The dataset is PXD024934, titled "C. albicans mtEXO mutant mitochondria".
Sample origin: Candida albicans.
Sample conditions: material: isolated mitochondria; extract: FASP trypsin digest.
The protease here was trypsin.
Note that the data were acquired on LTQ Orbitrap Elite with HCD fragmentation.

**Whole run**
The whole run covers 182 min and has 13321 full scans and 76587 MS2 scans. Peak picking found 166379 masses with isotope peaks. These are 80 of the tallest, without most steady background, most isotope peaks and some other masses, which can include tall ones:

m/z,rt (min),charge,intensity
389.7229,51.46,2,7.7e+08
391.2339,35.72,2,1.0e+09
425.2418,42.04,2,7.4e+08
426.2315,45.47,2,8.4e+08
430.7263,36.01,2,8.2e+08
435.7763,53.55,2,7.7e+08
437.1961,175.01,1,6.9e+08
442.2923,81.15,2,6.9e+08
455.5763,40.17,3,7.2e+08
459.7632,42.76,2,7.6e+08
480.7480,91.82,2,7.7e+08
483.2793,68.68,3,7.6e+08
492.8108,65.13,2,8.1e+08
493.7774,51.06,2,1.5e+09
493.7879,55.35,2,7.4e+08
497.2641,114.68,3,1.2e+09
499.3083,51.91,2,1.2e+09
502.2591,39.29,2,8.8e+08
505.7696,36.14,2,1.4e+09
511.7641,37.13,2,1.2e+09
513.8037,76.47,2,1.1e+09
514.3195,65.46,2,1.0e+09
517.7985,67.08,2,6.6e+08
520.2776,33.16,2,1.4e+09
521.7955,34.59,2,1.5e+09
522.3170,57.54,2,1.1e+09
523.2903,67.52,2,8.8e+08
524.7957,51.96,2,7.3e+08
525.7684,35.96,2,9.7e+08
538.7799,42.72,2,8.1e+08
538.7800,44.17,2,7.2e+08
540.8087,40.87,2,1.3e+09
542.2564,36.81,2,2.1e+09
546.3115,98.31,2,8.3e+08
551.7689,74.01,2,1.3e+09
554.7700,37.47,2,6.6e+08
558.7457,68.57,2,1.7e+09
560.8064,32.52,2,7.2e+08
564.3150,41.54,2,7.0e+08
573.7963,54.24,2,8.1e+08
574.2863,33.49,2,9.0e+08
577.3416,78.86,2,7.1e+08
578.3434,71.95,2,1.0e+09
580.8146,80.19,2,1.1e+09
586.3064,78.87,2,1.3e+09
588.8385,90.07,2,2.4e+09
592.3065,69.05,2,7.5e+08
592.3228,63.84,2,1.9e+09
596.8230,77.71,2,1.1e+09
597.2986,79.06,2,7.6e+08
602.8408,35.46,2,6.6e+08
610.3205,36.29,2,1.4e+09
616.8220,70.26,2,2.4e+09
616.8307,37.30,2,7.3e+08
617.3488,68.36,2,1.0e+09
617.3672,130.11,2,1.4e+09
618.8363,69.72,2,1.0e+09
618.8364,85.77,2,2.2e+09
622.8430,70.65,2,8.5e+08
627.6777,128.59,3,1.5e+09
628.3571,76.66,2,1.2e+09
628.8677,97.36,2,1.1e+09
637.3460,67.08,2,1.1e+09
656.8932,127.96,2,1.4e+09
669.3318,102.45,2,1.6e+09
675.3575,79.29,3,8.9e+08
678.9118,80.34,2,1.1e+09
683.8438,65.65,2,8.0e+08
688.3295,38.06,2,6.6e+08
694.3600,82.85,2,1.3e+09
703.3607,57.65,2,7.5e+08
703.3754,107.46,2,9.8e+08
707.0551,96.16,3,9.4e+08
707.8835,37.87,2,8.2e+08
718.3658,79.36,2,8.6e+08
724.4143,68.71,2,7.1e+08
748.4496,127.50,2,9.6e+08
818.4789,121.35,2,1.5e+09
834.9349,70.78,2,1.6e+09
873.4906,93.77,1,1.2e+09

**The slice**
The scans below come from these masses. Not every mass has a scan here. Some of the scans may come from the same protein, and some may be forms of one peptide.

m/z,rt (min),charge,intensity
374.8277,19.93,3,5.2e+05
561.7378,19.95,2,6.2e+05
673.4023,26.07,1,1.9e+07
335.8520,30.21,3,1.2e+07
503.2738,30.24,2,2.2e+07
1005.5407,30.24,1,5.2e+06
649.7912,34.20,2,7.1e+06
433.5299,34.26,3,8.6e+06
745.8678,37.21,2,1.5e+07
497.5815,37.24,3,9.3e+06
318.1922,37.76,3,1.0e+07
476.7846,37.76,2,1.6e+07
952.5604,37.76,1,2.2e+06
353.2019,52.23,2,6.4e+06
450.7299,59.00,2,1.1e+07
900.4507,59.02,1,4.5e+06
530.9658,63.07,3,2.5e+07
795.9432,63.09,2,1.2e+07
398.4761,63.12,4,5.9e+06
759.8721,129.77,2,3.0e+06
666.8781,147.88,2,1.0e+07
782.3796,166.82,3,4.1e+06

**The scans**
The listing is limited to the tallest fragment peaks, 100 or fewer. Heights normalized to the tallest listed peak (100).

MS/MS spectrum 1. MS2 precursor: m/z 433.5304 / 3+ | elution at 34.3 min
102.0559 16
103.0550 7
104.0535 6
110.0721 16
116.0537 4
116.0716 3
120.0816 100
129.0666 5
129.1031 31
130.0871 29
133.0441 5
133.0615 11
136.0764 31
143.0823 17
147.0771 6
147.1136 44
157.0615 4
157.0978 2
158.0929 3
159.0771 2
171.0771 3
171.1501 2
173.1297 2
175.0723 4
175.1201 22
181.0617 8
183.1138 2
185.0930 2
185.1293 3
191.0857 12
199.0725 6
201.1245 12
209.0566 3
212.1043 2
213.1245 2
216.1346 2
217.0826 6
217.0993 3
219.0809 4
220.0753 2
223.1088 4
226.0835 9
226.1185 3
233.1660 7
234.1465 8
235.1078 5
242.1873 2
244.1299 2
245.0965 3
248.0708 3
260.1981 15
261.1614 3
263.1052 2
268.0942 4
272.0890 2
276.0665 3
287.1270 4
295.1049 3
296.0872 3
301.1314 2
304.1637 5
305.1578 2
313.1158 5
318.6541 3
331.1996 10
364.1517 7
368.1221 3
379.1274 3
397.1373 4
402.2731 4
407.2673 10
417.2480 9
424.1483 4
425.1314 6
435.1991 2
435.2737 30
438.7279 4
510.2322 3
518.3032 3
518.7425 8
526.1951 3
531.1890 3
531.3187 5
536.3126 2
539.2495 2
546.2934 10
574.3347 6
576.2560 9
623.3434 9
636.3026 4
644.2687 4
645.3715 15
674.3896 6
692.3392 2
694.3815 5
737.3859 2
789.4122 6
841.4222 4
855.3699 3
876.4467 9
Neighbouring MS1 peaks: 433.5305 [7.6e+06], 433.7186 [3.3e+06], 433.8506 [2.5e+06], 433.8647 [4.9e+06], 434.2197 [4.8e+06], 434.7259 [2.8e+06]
Ranked matches:
1. FDC(+57.02)SDKELER (confidence 99%)
From: Autophagy-related protein 27 (ATG27, Q5A5S7)
Fragment assignments: Imm-E = 102.0559, Imm-F = 120.0816, Imm-C(cam) = 133.0441, y1-17 = 158.0929, y1 = 175.1201, a2 = 235.1078, b2-18 = 245.0965, b2 = 263.1052, y2 = 304.1637, y3 = 417.2480, y7^2+ = 438.7279, y8-17^2+ = 510.2322, y8^2+ = 518.7425, y4 = 546.2934, y9^2+ = 576.2560, y5 = 674.3896, y6 = 789.4122, y7 = 876.4467

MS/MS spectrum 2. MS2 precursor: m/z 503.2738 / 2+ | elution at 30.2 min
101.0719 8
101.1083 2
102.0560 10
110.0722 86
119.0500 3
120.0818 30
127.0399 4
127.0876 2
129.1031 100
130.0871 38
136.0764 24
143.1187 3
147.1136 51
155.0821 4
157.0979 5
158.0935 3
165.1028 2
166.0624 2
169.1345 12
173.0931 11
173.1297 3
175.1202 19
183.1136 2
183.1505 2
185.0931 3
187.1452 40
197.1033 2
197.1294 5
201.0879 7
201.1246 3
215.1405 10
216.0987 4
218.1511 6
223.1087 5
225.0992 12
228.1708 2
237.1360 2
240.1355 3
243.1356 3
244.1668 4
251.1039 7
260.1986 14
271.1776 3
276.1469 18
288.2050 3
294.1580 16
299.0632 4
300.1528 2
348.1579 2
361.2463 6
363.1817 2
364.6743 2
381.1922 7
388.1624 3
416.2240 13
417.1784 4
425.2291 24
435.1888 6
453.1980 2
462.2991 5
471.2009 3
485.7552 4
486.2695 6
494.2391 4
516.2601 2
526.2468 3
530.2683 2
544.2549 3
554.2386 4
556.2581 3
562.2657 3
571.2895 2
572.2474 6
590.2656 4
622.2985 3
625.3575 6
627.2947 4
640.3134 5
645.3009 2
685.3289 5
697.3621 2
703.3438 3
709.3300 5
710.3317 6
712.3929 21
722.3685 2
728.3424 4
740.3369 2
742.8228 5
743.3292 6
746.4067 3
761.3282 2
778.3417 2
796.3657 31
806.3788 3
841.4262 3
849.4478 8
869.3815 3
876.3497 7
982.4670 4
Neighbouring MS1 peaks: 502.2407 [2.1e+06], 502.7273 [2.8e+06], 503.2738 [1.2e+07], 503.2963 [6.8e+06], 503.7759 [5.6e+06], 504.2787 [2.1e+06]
Ranked matches:
1. GVHSYTTLK (confidence 99%)
From: Autophagy-related protein 27 (ATG27, Q5A5S7)
Fragment assignments: Imm-K = 101.1083, Imm-H = 110.0722, a2 = 129.1031, y1-17 = 130.0871, Imm-Y = 136.0764, y1 = 147.1136, b2 = 157.0979, internal TL-28 = 187.1452, internal HS-28 = 197.1033, internal TL-18 = 197.1294, internal TL = 215.1405, internal SY-28 = 223.1087, internal HS = 225.0992, internal VH = 237.1360, internal SY = 251.1039, y2 = 260.1986, b3-18 = 276.1469, b3 = 294.1580, y3 = 361.2463, b4-18 = 363.1817, b7-18^2+ = 364.6743, b4 = 381.1922, internal HSY = 388.1624, y7-18^2+ = 416.2240, y7^2+ = 425.2291, internal SYTT = 453.1980, y4 = 462.2991, a5 = 516.2601, b5-18 = 526.2468, b5 = 544.2549, y5 = 625.3575, b6-18 = 627.2947, b6 = 645.3009, y6 = 712.3929, b7-18 = 728.3424, b8-18 = 841.4262, y7 = 849.4478

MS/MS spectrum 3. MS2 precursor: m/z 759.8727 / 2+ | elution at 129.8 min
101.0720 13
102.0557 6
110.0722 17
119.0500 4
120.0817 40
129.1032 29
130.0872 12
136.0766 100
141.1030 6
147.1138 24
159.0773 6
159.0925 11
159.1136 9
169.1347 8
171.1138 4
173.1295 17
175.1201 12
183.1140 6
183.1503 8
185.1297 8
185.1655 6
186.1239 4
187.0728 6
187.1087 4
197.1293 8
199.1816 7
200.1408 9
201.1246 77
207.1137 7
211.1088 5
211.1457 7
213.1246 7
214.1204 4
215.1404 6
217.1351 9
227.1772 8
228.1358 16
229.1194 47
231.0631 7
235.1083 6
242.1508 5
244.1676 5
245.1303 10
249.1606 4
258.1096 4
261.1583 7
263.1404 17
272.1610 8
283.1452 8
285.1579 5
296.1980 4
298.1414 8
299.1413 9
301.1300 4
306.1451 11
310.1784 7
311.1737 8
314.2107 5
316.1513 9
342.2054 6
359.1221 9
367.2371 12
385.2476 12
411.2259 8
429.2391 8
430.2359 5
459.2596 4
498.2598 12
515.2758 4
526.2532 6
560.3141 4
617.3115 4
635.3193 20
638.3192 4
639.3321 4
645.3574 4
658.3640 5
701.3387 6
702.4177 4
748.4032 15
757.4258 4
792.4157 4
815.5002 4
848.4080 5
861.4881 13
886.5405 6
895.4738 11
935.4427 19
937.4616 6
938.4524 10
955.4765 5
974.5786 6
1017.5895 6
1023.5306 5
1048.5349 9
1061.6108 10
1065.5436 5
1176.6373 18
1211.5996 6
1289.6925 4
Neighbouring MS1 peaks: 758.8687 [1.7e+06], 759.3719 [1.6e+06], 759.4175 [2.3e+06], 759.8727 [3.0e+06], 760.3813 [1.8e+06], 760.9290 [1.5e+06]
Ranked matches:
1. TGYELYTMWNLK (confidence 90%)
From: Sphingosine hydroxylase (SUR2, Q5A0J3)
Fragment assignments: Imm-E = 102.0557, y1-18 = 129.1032, y1-17 = 130.0872, Imm-Y = 136.0766, y1 = 147.1138, b2 = 159.0773, Imm-W = 159.0925, y6 = 792.4157, y7-18 = 937.4616, y7-17 = 938.4524, y7 = 955.4765

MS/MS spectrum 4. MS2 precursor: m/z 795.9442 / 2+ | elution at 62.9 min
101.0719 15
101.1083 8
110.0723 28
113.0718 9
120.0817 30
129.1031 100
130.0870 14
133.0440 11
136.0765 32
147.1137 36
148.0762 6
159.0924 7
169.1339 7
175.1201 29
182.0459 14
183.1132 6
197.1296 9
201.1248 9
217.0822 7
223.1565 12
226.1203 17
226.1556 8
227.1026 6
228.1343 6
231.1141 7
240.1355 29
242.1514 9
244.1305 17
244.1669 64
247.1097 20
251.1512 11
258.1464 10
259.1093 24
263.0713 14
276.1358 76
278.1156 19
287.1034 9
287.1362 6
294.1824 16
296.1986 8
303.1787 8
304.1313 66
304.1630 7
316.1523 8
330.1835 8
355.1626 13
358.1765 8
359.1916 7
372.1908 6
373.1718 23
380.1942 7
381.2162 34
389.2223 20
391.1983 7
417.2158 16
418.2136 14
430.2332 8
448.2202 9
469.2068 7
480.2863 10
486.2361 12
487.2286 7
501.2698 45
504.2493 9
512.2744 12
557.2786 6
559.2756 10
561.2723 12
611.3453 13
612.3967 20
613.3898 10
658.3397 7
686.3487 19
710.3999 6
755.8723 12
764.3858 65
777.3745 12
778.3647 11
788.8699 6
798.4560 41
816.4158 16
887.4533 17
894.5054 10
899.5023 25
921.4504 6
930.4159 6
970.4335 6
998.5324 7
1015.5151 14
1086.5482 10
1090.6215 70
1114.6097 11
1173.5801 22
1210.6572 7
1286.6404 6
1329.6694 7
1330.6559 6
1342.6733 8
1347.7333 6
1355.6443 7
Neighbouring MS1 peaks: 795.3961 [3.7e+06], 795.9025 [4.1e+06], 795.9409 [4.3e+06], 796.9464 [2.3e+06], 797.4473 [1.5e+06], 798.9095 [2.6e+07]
Ranked matches:
1. KDEKPVVSEVVSFK (confidence 99%)
From: Autophagy-related protein 27 (ATG27, Q5A5S7)
Fragment assignments: a1 = 101.1083, Imm-F = 120.0817, y1-18 = 129.1031, y1-17 = 130.0870, y1 = 147.1137, b2-18 = 226.1203, b2-17 = 227.1026, b2 = 244.1305, y2 = 294.1824, internal PVV = 296.1986, internal VSE = 316.1523, b3-18 = 355.1626, b3 = 373.1718, y3 = 381.2162, y4 = 480.2863, b4 = 501.2698, internal PVVSE = 512.2744, internal PVVSEV = 611.3453, y8 = 894.5054, y10 = 1090.6215

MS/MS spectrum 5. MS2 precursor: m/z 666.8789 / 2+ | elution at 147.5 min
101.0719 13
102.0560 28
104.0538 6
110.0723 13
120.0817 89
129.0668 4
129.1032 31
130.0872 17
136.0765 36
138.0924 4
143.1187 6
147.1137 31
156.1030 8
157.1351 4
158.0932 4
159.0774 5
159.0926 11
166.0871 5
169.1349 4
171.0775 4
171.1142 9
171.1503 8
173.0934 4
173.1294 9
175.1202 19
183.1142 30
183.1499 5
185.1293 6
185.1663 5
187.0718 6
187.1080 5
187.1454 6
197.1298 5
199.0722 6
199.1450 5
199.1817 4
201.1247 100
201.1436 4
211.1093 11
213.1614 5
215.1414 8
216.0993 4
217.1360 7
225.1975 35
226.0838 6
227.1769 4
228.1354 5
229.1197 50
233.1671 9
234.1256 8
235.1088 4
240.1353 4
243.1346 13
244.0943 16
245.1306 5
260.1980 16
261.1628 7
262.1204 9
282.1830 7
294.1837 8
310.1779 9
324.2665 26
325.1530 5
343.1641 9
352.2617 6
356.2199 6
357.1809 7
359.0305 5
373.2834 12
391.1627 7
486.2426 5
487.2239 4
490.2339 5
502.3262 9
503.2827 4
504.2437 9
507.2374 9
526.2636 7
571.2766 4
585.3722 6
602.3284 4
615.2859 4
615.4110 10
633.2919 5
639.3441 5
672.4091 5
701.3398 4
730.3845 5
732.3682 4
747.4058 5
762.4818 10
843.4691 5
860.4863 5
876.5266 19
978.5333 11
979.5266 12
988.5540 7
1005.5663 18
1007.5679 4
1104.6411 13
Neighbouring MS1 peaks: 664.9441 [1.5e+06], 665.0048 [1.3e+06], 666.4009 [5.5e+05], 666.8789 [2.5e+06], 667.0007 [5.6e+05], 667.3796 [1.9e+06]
Ranked matches:
1. EVVENFIELLK (confidence 99%)
From: Autophagy-related protein 27 (ATG27, Q5A5S7)
Fragment assignments: a1 = 102.0560, Imm-F = 120.0817, y1-18 = 129.1032, y1-17 = 130.0872, y1 = 147.1137, internal VV-28 = 171.1503, internal VV = 199.1450, internal LL-28 = 199.1817, a2 = 201.1247, b2-18 = 211.1093, internal IE-28 = 215.1414, internal EN-28 = 216.0993, internal EN-18 = 226.0838, internal LL = 227.1769, b2 = 229.1197, internal FI-28 = 233.1671, internal NF-28 = 234.1256, internal IE = 243.1346, internal EN = 244.0943, y2 = 260.1980, internal FI = 261.1628, internal NF = 262.1204, b3-18 = 310.1779, internal VEN-18 = 325.1530, internal VEN = 343.1641, internal IEL = 356.2199, y3 = 373.2834, internal ENF = 391.1627, internal VENF = 490.2339, y4 = 502.3262, y8^2+ = 503.2827, b5 = 571.2766, y5 = 615.4110, y6 = 762.4818, y7 = 876.5266, y8 = 1005.5663, y9 = 1104.6411

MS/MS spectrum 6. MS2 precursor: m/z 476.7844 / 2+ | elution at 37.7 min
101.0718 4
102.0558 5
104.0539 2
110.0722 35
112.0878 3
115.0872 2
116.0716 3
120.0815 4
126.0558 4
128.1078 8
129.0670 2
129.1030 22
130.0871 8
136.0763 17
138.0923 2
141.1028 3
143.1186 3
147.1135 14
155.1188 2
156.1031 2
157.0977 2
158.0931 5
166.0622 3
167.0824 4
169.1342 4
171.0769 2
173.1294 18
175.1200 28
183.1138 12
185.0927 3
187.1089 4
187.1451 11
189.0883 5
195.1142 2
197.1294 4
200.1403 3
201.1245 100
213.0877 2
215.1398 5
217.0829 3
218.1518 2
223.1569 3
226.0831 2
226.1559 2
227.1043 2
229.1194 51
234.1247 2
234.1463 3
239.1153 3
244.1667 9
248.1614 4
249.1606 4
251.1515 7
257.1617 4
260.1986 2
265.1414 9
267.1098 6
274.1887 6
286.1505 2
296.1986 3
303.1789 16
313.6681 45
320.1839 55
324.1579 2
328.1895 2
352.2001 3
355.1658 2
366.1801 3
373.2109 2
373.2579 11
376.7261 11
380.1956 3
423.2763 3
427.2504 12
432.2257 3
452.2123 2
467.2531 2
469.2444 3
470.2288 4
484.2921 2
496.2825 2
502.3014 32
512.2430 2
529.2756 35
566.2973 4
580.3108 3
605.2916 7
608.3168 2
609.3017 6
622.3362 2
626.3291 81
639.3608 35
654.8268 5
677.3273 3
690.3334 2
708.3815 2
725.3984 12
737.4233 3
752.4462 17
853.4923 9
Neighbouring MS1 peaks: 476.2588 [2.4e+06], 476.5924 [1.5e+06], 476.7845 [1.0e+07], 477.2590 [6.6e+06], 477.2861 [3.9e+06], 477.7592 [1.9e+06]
Ranked matches:
1. VTLHEVVR (confidence 99%)
From: Sphingosine hydroxylase (SUR2, Q5A0J3)
Fragment assignments: Imm-E = 102.0558, Imm-H = 110.0722, Imm-R-17 = 112.0878, y1-17 = 158.0931, a2 = 173.1294, y1 = 175.1200, b2-18 = 183.1138, internal TL-28 = 187.1451, internal TL-18 = 197.1294, b2 = 201.1245, internal TL = 215.1398, internal LH-28 = 223.1569, internal HE-28 = 239.1153, internal LH = 251.1515, y2-17 = 257.1617, internal HE = 267.1098, y2 = 274.1887, b3-18 = 296.1986, y5^2+ = 320.1839, internal TLH = 352.2001, internal HEV = 366.1801, y3 = 373.2579, y6^2+ = 376.7261, internal LHE = 380.1956, y7^2+ = 427.2504, y4-18 = 484.2921, y4 = 502.3014, b5 = 580.3108, y5-17 = 622.3362, y5 = 639.3608, y6 = 752.4462, y7 = 853.4923
Probable second peptide in the scan: DIVPPEQR/2 at m/z 477.26, with b2 = 229.1194, y2 = 303.1789, b3 = 328.1895, y3 = 432.2257, y4 = 529.2756, y5 = 626.3291, y6 = 725.3984

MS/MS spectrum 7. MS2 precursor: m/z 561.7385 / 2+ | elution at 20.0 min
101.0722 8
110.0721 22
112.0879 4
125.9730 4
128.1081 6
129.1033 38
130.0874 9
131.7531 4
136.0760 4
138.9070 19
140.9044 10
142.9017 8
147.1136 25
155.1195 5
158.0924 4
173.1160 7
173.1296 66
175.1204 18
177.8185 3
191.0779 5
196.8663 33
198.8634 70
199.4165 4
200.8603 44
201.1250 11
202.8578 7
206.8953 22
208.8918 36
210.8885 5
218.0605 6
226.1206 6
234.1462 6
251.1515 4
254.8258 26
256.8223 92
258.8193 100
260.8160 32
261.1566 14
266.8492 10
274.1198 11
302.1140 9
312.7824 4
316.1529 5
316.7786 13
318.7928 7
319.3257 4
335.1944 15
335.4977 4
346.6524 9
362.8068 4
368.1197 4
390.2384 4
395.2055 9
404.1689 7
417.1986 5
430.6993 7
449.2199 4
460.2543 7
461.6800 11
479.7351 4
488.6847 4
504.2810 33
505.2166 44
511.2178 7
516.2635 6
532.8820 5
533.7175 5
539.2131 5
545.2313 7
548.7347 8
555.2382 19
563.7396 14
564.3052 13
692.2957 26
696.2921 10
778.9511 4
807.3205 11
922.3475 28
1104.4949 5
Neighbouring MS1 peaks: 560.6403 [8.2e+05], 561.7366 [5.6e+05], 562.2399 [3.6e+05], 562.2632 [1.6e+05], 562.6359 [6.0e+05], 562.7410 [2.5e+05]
Ranked matches:
1. TVDDHC(+57.02)GYR (confidence 99%)
From: Sphingosine hydroxylase (SUR2, Q5A0J3)
Fragment assignments: Imm-H = 110.0721, Imm-R-17 = 112.0879, Imm-Y = 136.0760, y1-17 = 158.0924, a2 = 173.1296, y1 = 175.1204, b2 = 201.1250, b3 = 316.1529, y5^2+ = 346.6524, internal DDH = 368.1197, y3 = 395.2055, y6^2+ = 404.1689, y7^2+ = 461.6800, y8^2+ = 511.2178, y4 = 555.2382, y5 = 692.2957, y6 = 807.3205, y7 = 922.3475

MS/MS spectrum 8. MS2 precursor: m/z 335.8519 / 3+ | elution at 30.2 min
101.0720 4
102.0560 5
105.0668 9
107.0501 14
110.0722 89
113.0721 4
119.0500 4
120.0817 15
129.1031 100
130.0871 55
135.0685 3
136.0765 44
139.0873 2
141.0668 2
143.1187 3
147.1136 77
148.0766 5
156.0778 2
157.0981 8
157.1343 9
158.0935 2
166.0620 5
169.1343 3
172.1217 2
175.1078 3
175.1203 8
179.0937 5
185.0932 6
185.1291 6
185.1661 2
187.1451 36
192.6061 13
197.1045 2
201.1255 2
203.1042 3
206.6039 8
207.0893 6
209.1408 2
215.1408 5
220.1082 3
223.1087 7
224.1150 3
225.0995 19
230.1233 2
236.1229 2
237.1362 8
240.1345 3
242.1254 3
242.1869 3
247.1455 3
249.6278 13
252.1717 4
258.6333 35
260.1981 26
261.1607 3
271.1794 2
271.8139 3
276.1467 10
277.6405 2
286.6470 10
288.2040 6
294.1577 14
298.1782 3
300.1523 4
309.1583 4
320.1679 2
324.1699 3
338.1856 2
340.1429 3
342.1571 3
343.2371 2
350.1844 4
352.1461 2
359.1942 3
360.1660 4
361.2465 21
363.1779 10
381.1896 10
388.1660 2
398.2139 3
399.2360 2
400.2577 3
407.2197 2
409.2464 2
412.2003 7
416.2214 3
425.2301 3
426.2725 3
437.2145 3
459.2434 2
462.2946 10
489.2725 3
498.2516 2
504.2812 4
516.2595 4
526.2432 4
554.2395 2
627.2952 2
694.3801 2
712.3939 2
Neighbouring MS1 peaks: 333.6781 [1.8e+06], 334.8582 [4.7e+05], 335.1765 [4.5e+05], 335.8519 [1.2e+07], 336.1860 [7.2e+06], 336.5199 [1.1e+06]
Same neutral mass as scan 2, at another charge and at about the same time. The peaks in common include that scan's b3, b4, y1, y2, y3, y4, y6 and y7^2+.
Ranked matches:
1. GVHSYTTLK (confidence 99%)
From: Autophagy-related protein 27 (ATG27, Q5A5S7)
Fragment assignments: Imm-H = 110.0722, a2 = 129.1031, y1-17 = 130.0871, Imm-Y = 136.0765, b2-18 = 139.0873, y1 = 147.1136, b2 = 157.0981, y3-18^2+ = 172.1217, internal TT-28 = 175.1078, internal TT-18 = 185.0932, internal TL-28 = 187.1451, internal HS-28 = 197.1045, internal TT = 203.1042, internal HS-18 = 207.0893, internal VH-28 = 209.1408, internal TL = 215.1408, internal HS = 225.0995, internal VH = 237.1362, y2-18 = 242.1869, y2 = 260.1981, b3-18 = 276.1467, b3 = 294.1577, internal VHS = 324.1699, y3-18 = 343.2371, y3 = 361.2465, b4-18 = 363.1779, b4 = 381.1896, internal HSY = 388.1660, y7-18^2+ = 416.2214, y7^2+ = 425.2301, y4 = 462.2946, b5-18 = 526.2432, b6-18 = 627.2952, y6-18 = 694.3801, y6 = 712.3939

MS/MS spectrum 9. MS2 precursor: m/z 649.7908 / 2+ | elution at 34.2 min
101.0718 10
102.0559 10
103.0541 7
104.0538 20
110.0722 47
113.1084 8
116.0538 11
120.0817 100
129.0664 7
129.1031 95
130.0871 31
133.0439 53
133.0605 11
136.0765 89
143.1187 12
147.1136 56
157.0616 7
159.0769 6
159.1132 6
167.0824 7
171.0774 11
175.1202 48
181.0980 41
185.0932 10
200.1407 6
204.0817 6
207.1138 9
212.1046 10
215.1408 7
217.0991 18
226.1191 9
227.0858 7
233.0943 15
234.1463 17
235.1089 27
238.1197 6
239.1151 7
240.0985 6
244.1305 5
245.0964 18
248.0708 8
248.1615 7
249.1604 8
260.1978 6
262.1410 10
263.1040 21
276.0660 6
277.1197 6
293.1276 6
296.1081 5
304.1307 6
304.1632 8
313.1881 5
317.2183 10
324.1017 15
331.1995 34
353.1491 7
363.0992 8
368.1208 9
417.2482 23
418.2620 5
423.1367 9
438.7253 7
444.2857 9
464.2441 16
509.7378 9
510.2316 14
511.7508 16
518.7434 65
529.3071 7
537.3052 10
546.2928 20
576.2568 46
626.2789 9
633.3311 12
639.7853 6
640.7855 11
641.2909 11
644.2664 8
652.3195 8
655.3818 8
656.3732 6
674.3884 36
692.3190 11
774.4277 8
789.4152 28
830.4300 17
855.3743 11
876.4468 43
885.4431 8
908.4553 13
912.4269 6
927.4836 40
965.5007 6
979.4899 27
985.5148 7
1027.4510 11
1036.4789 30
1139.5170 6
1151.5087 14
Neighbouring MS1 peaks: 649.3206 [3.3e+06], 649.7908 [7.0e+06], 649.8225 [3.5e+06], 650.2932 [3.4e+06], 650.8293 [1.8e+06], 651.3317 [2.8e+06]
Same neutral mass as scan 1, in a different charge state and at about the same time. Shared peaks include that scan's y3, y4, y5, y6, y7, y7^2+, y8^2+ and y9^2+.
Ranked matches:
1. FDC(+57.02)SDKELER (confidence 99%)
From: Autophagy-related protein 27 (ATG27, Q5A5S7)
Fragment assignments: Imm-E = 102.0559, Imm-F = 120.0817, Imm-C(cam) = 133.0439, y1 = 175.1202, a2 = 235.1089, b2-18 = 245.0964, b2 = 263.1040, y2 = 304.1632, internal DC(+57.02)S = 363.0992, y3 = 417.2482, b3 = 423.1367, y7^2+ = 438.7253, y8-18^2+ = 509.7378, y8-17^2+ = 510.2316, y8^2+ = 518.7434, y4 = 546.2928, y9^2+ = 576.2568, parent-18^2+ = 640.7855, parent-18^2+ 13C = 641.2909, y5-18 = 656.3732, y5 = 674.3884, y6 = 789.4152, y7 = 876.4468, y8 = 1036.4789, y9 = 1151.5087

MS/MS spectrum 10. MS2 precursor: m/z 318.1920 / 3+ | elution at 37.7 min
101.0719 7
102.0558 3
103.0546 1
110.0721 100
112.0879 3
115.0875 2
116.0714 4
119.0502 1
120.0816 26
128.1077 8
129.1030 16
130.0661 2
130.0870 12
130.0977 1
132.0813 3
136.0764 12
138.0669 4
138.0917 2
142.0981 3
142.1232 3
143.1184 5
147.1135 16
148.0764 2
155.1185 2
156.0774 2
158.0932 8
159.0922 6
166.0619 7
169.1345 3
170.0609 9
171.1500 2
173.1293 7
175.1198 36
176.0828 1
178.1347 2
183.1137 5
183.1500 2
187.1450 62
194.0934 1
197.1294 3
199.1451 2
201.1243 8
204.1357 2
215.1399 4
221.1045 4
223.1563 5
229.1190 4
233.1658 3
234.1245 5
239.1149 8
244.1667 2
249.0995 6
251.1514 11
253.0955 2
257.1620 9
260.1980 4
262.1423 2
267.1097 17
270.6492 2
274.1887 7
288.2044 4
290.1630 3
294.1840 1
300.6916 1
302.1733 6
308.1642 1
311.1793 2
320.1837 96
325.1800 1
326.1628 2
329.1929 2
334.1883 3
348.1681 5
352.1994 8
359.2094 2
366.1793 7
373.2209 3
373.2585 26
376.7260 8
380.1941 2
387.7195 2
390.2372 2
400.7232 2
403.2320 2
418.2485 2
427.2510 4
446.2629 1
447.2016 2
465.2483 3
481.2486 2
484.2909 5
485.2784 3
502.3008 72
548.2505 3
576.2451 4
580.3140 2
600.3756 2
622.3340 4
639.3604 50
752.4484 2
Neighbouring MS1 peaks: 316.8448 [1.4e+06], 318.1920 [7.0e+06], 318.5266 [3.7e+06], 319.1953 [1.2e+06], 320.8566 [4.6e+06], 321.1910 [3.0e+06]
The same neutral mass as scan 6, in a different charge state and at about the same time. Shared peaks include that scan's y2, y3, y4, y5, y5^2+, y6, y6^2+ and y7^2+.
Ranked matches:
1. VTLHEVVR (confidence 99%)
From: Sphingosine hydroxylase (SUR2, Q5A0J3)
Fragment assignments: Imm-E = 102.0558, Imm-H = 110.0721, Imm-R-17 = 112.0879, y1-17 = 158.0932, internal VV-28 = 171.1500, a2 = 173.1293, y1 = 175.1198, b2-18 = 183.1137, internal TL-28 = 187.1450, internal TL-18 = 197.1294, internal VV = 199.1451, b2 = 201.1243, internal TL = 215.1399, internal LH-28 = 223.1563, internal EV = 229.1190, internal HE-28 = 239.1149, internal HE-18 = 249.0995, internal LH = 251.1514, y2-17 = 257.1620, internal HE = 267.1097, y2 = 274.1887, y5-18^2+ = 311.1793, y5^2+ = 320.1837, internal TLH-18 = 334.1883, internal HEV-18 = 348.1681, internal TLH = 352.1994, internal HEV = 366.1793, y3 = 373.2585, y6^2+ = 376.7260, internal LHE = 380.1941, y7-18^2+ = 418.2485, y7^2+ = 427.2510, internal HEVV = 465.2483, y4-18 = 484.2909, y4-17 = 485.2784, y4 = 502.3008, b5 = 580.3140, y5-17 = 622.3340, y5 = 639.3604, y6 = 752.4484

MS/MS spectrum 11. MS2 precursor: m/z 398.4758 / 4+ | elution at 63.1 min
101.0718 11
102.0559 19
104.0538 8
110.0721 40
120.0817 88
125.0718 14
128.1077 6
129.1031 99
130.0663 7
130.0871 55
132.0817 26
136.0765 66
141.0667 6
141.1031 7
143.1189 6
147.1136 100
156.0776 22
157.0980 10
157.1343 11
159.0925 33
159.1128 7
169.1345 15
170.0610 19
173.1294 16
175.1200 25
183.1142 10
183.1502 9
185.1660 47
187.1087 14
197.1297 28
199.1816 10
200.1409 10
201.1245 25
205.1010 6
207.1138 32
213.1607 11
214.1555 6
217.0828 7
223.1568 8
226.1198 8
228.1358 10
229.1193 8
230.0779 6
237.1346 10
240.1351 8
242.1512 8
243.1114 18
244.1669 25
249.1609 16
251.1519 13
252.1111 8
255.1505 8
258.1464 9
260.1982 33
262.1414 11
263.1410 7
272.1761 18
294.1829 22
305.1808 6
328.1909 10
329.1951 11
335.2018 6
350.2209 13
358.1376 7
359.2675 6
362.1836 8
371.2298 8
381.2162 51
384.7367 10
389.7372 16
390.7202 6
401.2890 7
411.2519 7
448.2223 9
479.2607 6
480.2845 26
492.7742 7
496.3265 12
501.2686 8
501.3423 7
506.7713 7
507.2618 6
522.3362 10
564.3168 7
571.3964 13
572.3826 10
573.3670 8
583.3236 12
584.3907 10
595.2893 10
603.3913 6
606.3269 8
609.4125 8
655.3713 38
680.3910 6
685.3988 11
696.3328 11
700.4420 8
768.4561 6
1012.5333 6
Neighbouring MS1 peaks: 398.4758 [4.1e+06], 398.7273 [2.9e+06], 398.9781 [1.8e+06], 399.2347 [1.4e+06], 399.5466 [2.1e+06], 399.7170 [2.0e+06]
The same neutral mass as scan 4, in a different charge state and at about the same time. Shared peaks include scan 4's b4, y1, y2, y3 and y4.
Ranked matches:
1. KDEKPVVSEVVSFK (confidence 90%)
From: Autophagy-related protein 27 (ATG27, Q5A5S7)
Fragment assignments: Imm-E = 102.0559, Imm-F = 120.0817, y1-18 = 129.1031, y1-17 = 130.0871, y1 = 147.1136, b2-18 = 226.1198, y2 = 294.1829, internal EVV = 328.1909, y3 = 381.2162, y4 = 480.2845, b4 = 501.2686, b9^2+ = 506.7713, b9 = 1012.5333

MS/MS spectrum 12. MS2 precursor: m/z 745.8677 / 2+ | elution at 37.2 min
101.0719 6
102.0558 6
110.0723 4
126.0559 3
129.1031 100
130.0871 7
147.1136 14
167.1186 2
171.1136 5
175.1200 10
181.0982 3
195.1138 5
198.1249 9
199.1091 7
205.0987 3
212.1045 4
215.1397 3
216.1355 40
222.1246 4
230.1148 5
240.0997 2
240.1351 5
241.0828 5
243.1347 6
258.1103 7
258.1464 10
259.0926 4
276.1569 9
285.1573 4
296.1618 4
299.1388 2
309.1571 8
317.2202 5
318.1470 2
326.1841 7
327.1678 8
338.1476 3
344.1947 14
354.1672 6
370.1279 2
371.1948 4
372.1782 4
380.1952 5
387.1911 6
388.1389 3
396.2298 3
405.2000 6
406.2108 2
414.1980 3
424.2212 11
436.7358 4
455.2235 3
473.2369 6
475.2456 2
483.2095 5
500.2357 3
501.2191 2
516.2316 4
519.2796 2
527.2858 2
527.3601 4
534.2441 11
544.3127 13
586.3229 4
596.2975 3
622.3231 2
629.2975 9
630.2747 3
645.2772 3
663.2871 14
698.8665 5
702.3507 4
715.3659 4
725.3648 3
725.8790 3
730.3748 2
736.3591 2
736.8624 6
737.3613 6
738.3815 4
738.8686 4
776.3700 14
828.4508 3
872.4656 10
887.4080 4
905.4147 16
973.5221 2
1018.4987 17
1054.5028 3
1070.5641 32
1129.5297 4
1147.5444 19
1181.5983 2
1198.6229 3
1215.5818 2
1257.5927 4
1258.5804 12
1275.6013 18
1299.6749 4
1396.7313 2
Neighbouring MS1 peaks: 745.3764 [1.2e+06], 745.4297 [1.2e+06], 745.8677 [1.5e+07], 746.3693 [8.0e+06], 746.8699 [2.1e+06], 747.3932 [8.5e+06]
Ranked matches:
1. SKQELEIEEEEK (confidence 99%)
From: Sphingosine hydroxylase (SUR2, Q5A0J3)
Fragment assignments: Imm-Q = 101.0719, Imm-E = 102.0558, y1-18 = 129.1031, y1-17 = 130.0871, y1 = 147.1136, b2-18 = 198.1249, b2-17 = 199.1091, internal EL-28 = 215.1397, b2 = 216.1355, internal QE-28 = 230.1148, internal QE-18 = 240.0997, internal EE-18 = 241.0828, internal EL = 243.1347, internal QE = 258.1103, y2-18 = 258.1464, internal EE = 259.0926, y2 = 276.1569, b3-18 = 326.1841, b3-17 = 327.1678, b3 = 344.1947, internal ELE-18 = 354.1672, internal EEE-18 = 370.1279, internal QEL = 371.1948, internal ELE = 372.1782, y3-18 = 387.1911, internal EEE = 388.1389, y3 = 405.2000, b4-18 = 455.2235, b4 = 473.2369, internal QELE = 500.2357, internal EIEE = 501.2191, y4-18 = 516.2316, y4 = 534.2441, b5 = 586.3229, y10-18^2+ = 629.2975, y5-18 = 645.2772, y5 = 663.2871, y11^2+ = 702.3507, b6 = 715.3659, parent-18^2+ = 736.8624, parent-17^2+ = 737.3613, y6 = 776.3700, b7 = 828.4508, y7-18 = 887.4080, y7 = 905.4147, y8 = 1018.4987, y9-18 = 1129.5297, y9 = 1147.5444, b10 = 1215.5818, y10-18 = 1257.5927, y10-17 = 1258.5804, y10 = 1275.6013

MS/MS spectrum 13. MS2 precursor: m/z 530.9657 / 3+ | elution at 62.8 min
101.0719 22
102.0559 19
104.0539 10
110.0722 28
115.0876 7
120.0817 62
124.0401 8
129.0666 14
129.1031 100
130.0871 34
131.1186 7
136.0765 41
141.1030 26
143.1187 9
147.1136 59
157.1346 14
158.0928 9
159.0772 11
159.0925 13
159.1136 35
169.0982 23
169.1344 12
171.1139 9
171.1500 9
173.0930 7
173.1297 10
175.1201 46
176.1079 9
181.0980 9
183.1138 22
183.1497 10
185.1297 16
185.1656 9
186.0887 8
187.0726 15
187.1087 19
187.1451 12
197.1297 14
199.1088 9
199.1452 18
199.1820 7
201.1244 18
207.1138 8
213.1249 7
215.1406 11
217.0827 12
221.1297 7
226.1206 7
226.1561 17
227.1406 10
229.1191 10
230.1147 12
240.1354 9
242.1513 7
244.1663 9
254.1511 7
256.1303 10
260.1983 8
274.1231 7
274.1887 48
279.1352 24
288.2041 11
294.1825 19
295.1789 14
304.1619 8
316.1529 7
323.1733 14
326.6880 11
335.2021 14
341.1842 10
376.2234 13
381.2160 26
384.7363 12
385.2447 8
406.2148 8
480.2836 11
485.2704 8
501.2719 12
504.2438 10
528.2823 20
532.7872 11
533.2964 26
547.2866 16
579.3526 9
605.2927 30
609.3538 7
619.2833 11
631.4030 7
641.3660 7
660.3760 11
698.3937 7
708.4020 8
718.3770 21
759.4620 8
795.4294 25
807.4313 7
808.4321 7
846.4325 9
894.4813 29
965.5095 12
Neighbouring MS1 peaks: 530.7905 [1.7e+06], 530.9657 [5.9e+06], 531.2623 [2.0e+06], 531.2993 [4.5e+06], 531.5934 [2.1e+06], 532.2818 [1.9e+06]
The same neutral mass as scan 11, in a different charge state and at about the same time. The peaks in common include that scan's b4, y1, y2, y3 and y4.
Ranked matches:
1. KDEKPVVSEVVSFK (confidence 99%)
From: Autophagy-related protein 27 (ATG27, Q5A5S7)
Fragment assignments: Imm-E = 102.0559, Imm-F = 120.0817, y1-18 = 129.1031, y1-17 = 130.0871, y1 = 147.1136, b2-18 = 226.1206, y2 = 294.1825, y3 = 381.2160, y4 = 480.2836, b4 = 501.2719, y5 = 579.3526, y6 = 708.4020, y7 = 795.4294

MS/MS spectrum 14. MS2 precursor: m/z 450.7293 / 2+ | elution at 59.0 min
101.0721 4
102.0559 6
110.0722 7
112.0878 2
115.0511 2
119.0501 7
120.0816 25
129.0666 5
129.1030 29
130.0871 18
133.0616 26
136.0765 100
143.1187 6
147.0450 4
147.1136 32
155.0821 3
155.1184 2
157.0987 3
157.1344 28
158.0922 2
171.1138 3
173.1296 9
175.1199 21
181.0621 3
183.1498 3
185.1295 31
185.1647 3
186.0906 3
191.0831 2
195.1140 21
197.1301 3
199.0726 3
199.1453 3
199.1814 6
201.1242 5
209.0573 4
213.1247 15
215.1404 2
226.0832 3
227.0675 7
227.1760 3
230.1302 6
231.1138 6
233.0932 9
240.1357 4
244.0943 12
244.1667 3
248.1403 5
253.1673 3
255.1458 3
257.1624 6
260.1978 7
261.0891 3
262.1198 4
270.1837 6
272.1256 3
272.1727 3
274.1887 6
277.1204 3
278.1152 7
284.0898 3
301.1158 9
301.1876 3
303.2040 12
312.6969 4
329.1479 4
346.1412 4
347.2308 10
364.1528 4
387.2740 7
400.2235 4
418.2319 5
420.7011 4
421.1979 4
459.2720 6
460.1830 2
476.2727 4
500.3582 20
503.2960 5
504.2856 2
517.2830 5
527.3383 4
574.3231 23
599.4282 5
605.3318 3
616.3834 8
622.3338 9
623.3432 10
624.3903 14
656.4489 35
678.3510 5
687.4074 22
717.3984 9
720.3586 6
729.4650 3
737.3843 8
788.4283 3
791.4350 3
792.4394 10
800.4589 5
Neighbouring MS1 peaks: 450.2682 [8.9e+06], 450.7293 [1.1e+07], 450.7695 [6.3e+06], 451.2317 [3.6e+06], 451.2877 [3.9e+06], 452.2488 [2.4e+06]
Ranked matches:
1. YNFESIK (confidence 99%)
From: Autophagy-related protein 27 (ATG27, Q5A5S7)
Fragment assignments: Imm-E = 102.0559, Imm-F = 120.0816, y1-18 = 129.1030, y1-17 = 130.0871, Imm-Y = 136.0765, y1 = 147.1136, y4-17^2+ = 230.1302, y2 = 260.1978, b2-17 = 261.0891, b2 = 278.1152, internal FES-18 = 346.1412, y3 = 347.2308, internal FES = 364.1528, y4 = 476.2727, y5-18 = 605.3318, y5 = 623.3432, y6-17 = 720.3586, y6 = 737.3843

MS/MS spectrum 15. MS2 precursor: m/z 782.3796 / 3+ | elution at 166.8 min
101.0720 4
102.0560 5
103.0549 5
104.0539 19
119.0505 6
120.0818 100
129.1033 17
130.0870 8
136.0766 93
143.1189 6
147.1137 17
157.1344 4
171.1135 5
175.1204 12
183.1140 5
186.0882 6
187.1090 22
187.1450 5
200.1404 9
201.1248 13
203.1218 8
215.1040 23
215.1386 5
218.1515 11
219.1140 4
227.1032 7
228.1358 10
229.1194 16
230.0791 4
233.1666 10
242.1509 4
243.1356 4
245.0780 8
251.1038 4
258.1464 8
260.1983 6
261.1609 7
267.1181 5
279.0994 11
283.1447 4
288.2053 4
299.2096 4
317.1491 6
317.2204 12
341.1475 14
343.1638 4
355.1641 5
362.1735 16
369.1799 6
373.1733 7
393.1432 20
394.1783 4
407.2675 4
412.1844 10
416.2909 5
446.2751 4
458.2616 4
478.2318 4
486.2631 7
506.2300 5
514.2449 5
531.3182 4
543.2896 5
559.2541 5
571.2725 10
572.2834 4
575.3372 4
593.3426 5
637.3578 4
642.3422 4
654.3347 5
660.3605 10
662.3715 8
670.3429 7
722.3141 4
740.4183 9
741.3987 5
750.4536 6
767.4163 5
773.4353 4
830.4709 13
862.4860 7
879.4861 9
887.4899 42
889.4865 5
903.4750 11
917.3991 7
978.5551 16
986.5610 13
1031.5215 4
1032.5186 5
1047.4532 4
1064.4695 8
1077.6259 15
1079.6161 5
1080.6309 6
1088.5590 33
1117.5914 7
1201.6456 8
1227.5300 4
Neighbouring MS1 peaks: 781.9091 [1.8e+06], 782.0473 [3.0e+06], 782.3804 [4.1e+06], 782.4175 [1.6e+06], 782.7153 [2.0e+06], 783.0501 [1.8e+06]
Ranked matches: none found
Part of the spectrum fits: YDNLPENAFYMVGGIEDVVAK/3 at m/z 782.05, with y1 = 147.1137, y2 = 218.1515, b2 = 279.0994, y3 = 317.2204, b3 = 393.1432, y6 = 660.3605, y7 = 773.4353, b8 = 917.3991, b9 = 1064.4695, y11 = 1117.5914, b10 = 1227.5300

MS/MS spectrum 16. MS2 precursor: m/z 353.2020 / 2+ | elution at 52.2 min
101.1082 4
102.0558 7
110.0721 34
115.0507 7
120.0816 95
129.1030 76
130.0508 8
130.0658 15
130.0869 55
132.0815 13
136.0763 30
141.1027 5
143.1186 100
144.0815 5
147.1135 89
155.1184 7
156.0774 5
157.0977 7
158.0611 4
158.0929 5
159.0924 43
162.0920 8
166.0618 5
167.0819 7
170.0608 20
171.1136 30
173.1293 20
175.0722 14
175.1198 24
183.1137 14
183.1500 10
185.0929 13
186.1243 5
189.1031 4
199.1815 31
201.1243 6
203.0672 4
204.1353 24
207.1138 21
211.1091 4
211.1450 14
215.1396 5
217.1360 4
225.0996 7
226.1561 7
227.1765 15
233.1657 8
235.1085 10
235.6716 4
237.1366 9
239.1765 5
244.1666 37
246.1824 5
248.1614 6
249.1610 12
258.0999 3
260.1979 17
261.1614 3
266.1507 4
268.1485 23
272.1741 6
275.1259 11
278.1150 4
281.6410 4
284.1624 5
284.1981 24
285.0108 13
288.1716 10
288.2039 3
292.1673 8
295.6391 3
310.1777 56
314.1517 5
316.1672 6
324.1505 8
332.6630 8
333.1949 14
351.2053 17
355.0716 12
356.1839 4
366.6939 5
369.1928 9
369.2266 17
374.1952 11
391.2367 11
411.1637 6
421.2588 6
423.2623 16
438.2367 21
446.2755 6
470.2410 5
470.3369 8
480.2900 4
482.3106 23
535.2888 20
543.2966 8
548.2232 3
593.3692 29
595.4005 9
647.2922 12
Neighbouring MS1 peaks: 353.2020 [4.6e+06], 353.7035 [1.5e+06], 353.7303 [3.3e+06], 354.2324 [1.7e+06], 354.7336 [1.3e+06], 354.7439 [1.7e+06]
Ranked matches:
1. GLPSFGK (confidence 65%)
2. anything else (confidence 35%)
From: Autophagy-related protein 27 (ATG27, Q5A5S7), if the peptide is right
Fragment assignments: Imm-K = 101.1082, Imm-F = 120.0816, y1-18 = 129.1030, y1-17 = 130.0869, a2 = 143.1186, y1 = 147.1135, b2 = 171.1136, y2-18 = 186.1243, y2 = 204.1353, y4-17^2+ = 211.1091, y5^2+ = 268.1485, y3-18 = 333.1949, y3 = 351.2053, y4 = 438.2367, y5 = 535.2888

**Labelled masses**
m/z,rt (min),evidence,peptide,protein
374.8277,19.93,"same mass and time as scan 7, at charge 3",TVDDHC(+57.02)GYR,SUR2
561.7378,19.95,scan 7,TVDDHC(+57.02)GYR,SUR2
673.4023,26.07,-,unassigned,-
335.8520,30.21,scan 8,GVHSYTTLK,ATG27
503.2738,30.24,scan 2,GVHSYTTLK,ATG27
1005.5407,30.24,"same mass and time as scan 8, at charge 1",GVHSYTTLK,ATG27
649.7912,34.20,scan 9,FDC(+57.02)SDKELER,ATG27
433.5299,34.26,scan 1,FDC(+57.02)SDKELER,ATG27
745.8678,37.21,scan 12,SKQELEIEEEEK,SUR2
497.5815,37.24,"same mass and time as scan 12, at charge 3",SKQELEIEEEEK,SUR2
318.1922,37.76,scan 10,VTLHEVVR,SUR2
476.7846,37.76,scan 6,VTLHEVVR,SUR2
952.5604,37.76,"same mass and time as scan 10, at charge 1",VTLHEVVR,SUR2
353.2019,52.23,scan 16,GLPSFGK (uncertain),"ATG27, if the peptide is right"
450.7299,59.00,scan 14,YNFESIK,ATG27
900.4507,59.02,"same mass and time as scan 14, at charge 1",YNFESIK,ATG27
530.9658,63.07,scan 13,KDEKPVVSEVVSFK,ATG27
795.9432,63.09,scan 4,KDEKPVVSEVVSFK,ATG27
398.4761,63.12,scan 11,KDEKPVVSEVVSFK,ATG27
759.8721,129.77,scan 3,TGYELYTMWNLK,SUR2
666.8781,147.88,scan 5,EVVENFIELLK,ATG27
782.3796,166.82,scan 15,unassigned,-

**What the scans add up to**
- Scans 1, 2, 4, 5, 8, 9, 11, 13 and 14: 5 peptides of Autophagy-related protein 27 (ATG27, Q5A5S7). These scans cover residues 16-41, 81-94 and 217-227 of its 252 residues. Scan 16 may belong here too.
- Scans 3, 6, 7, 10 and 12: 4 peptides of Sphingosine hydroxylase (SUR2, Q5A0J3). These scans cover residues 82-89, 114-125, 235-243 and 321-332 of its 342 residues.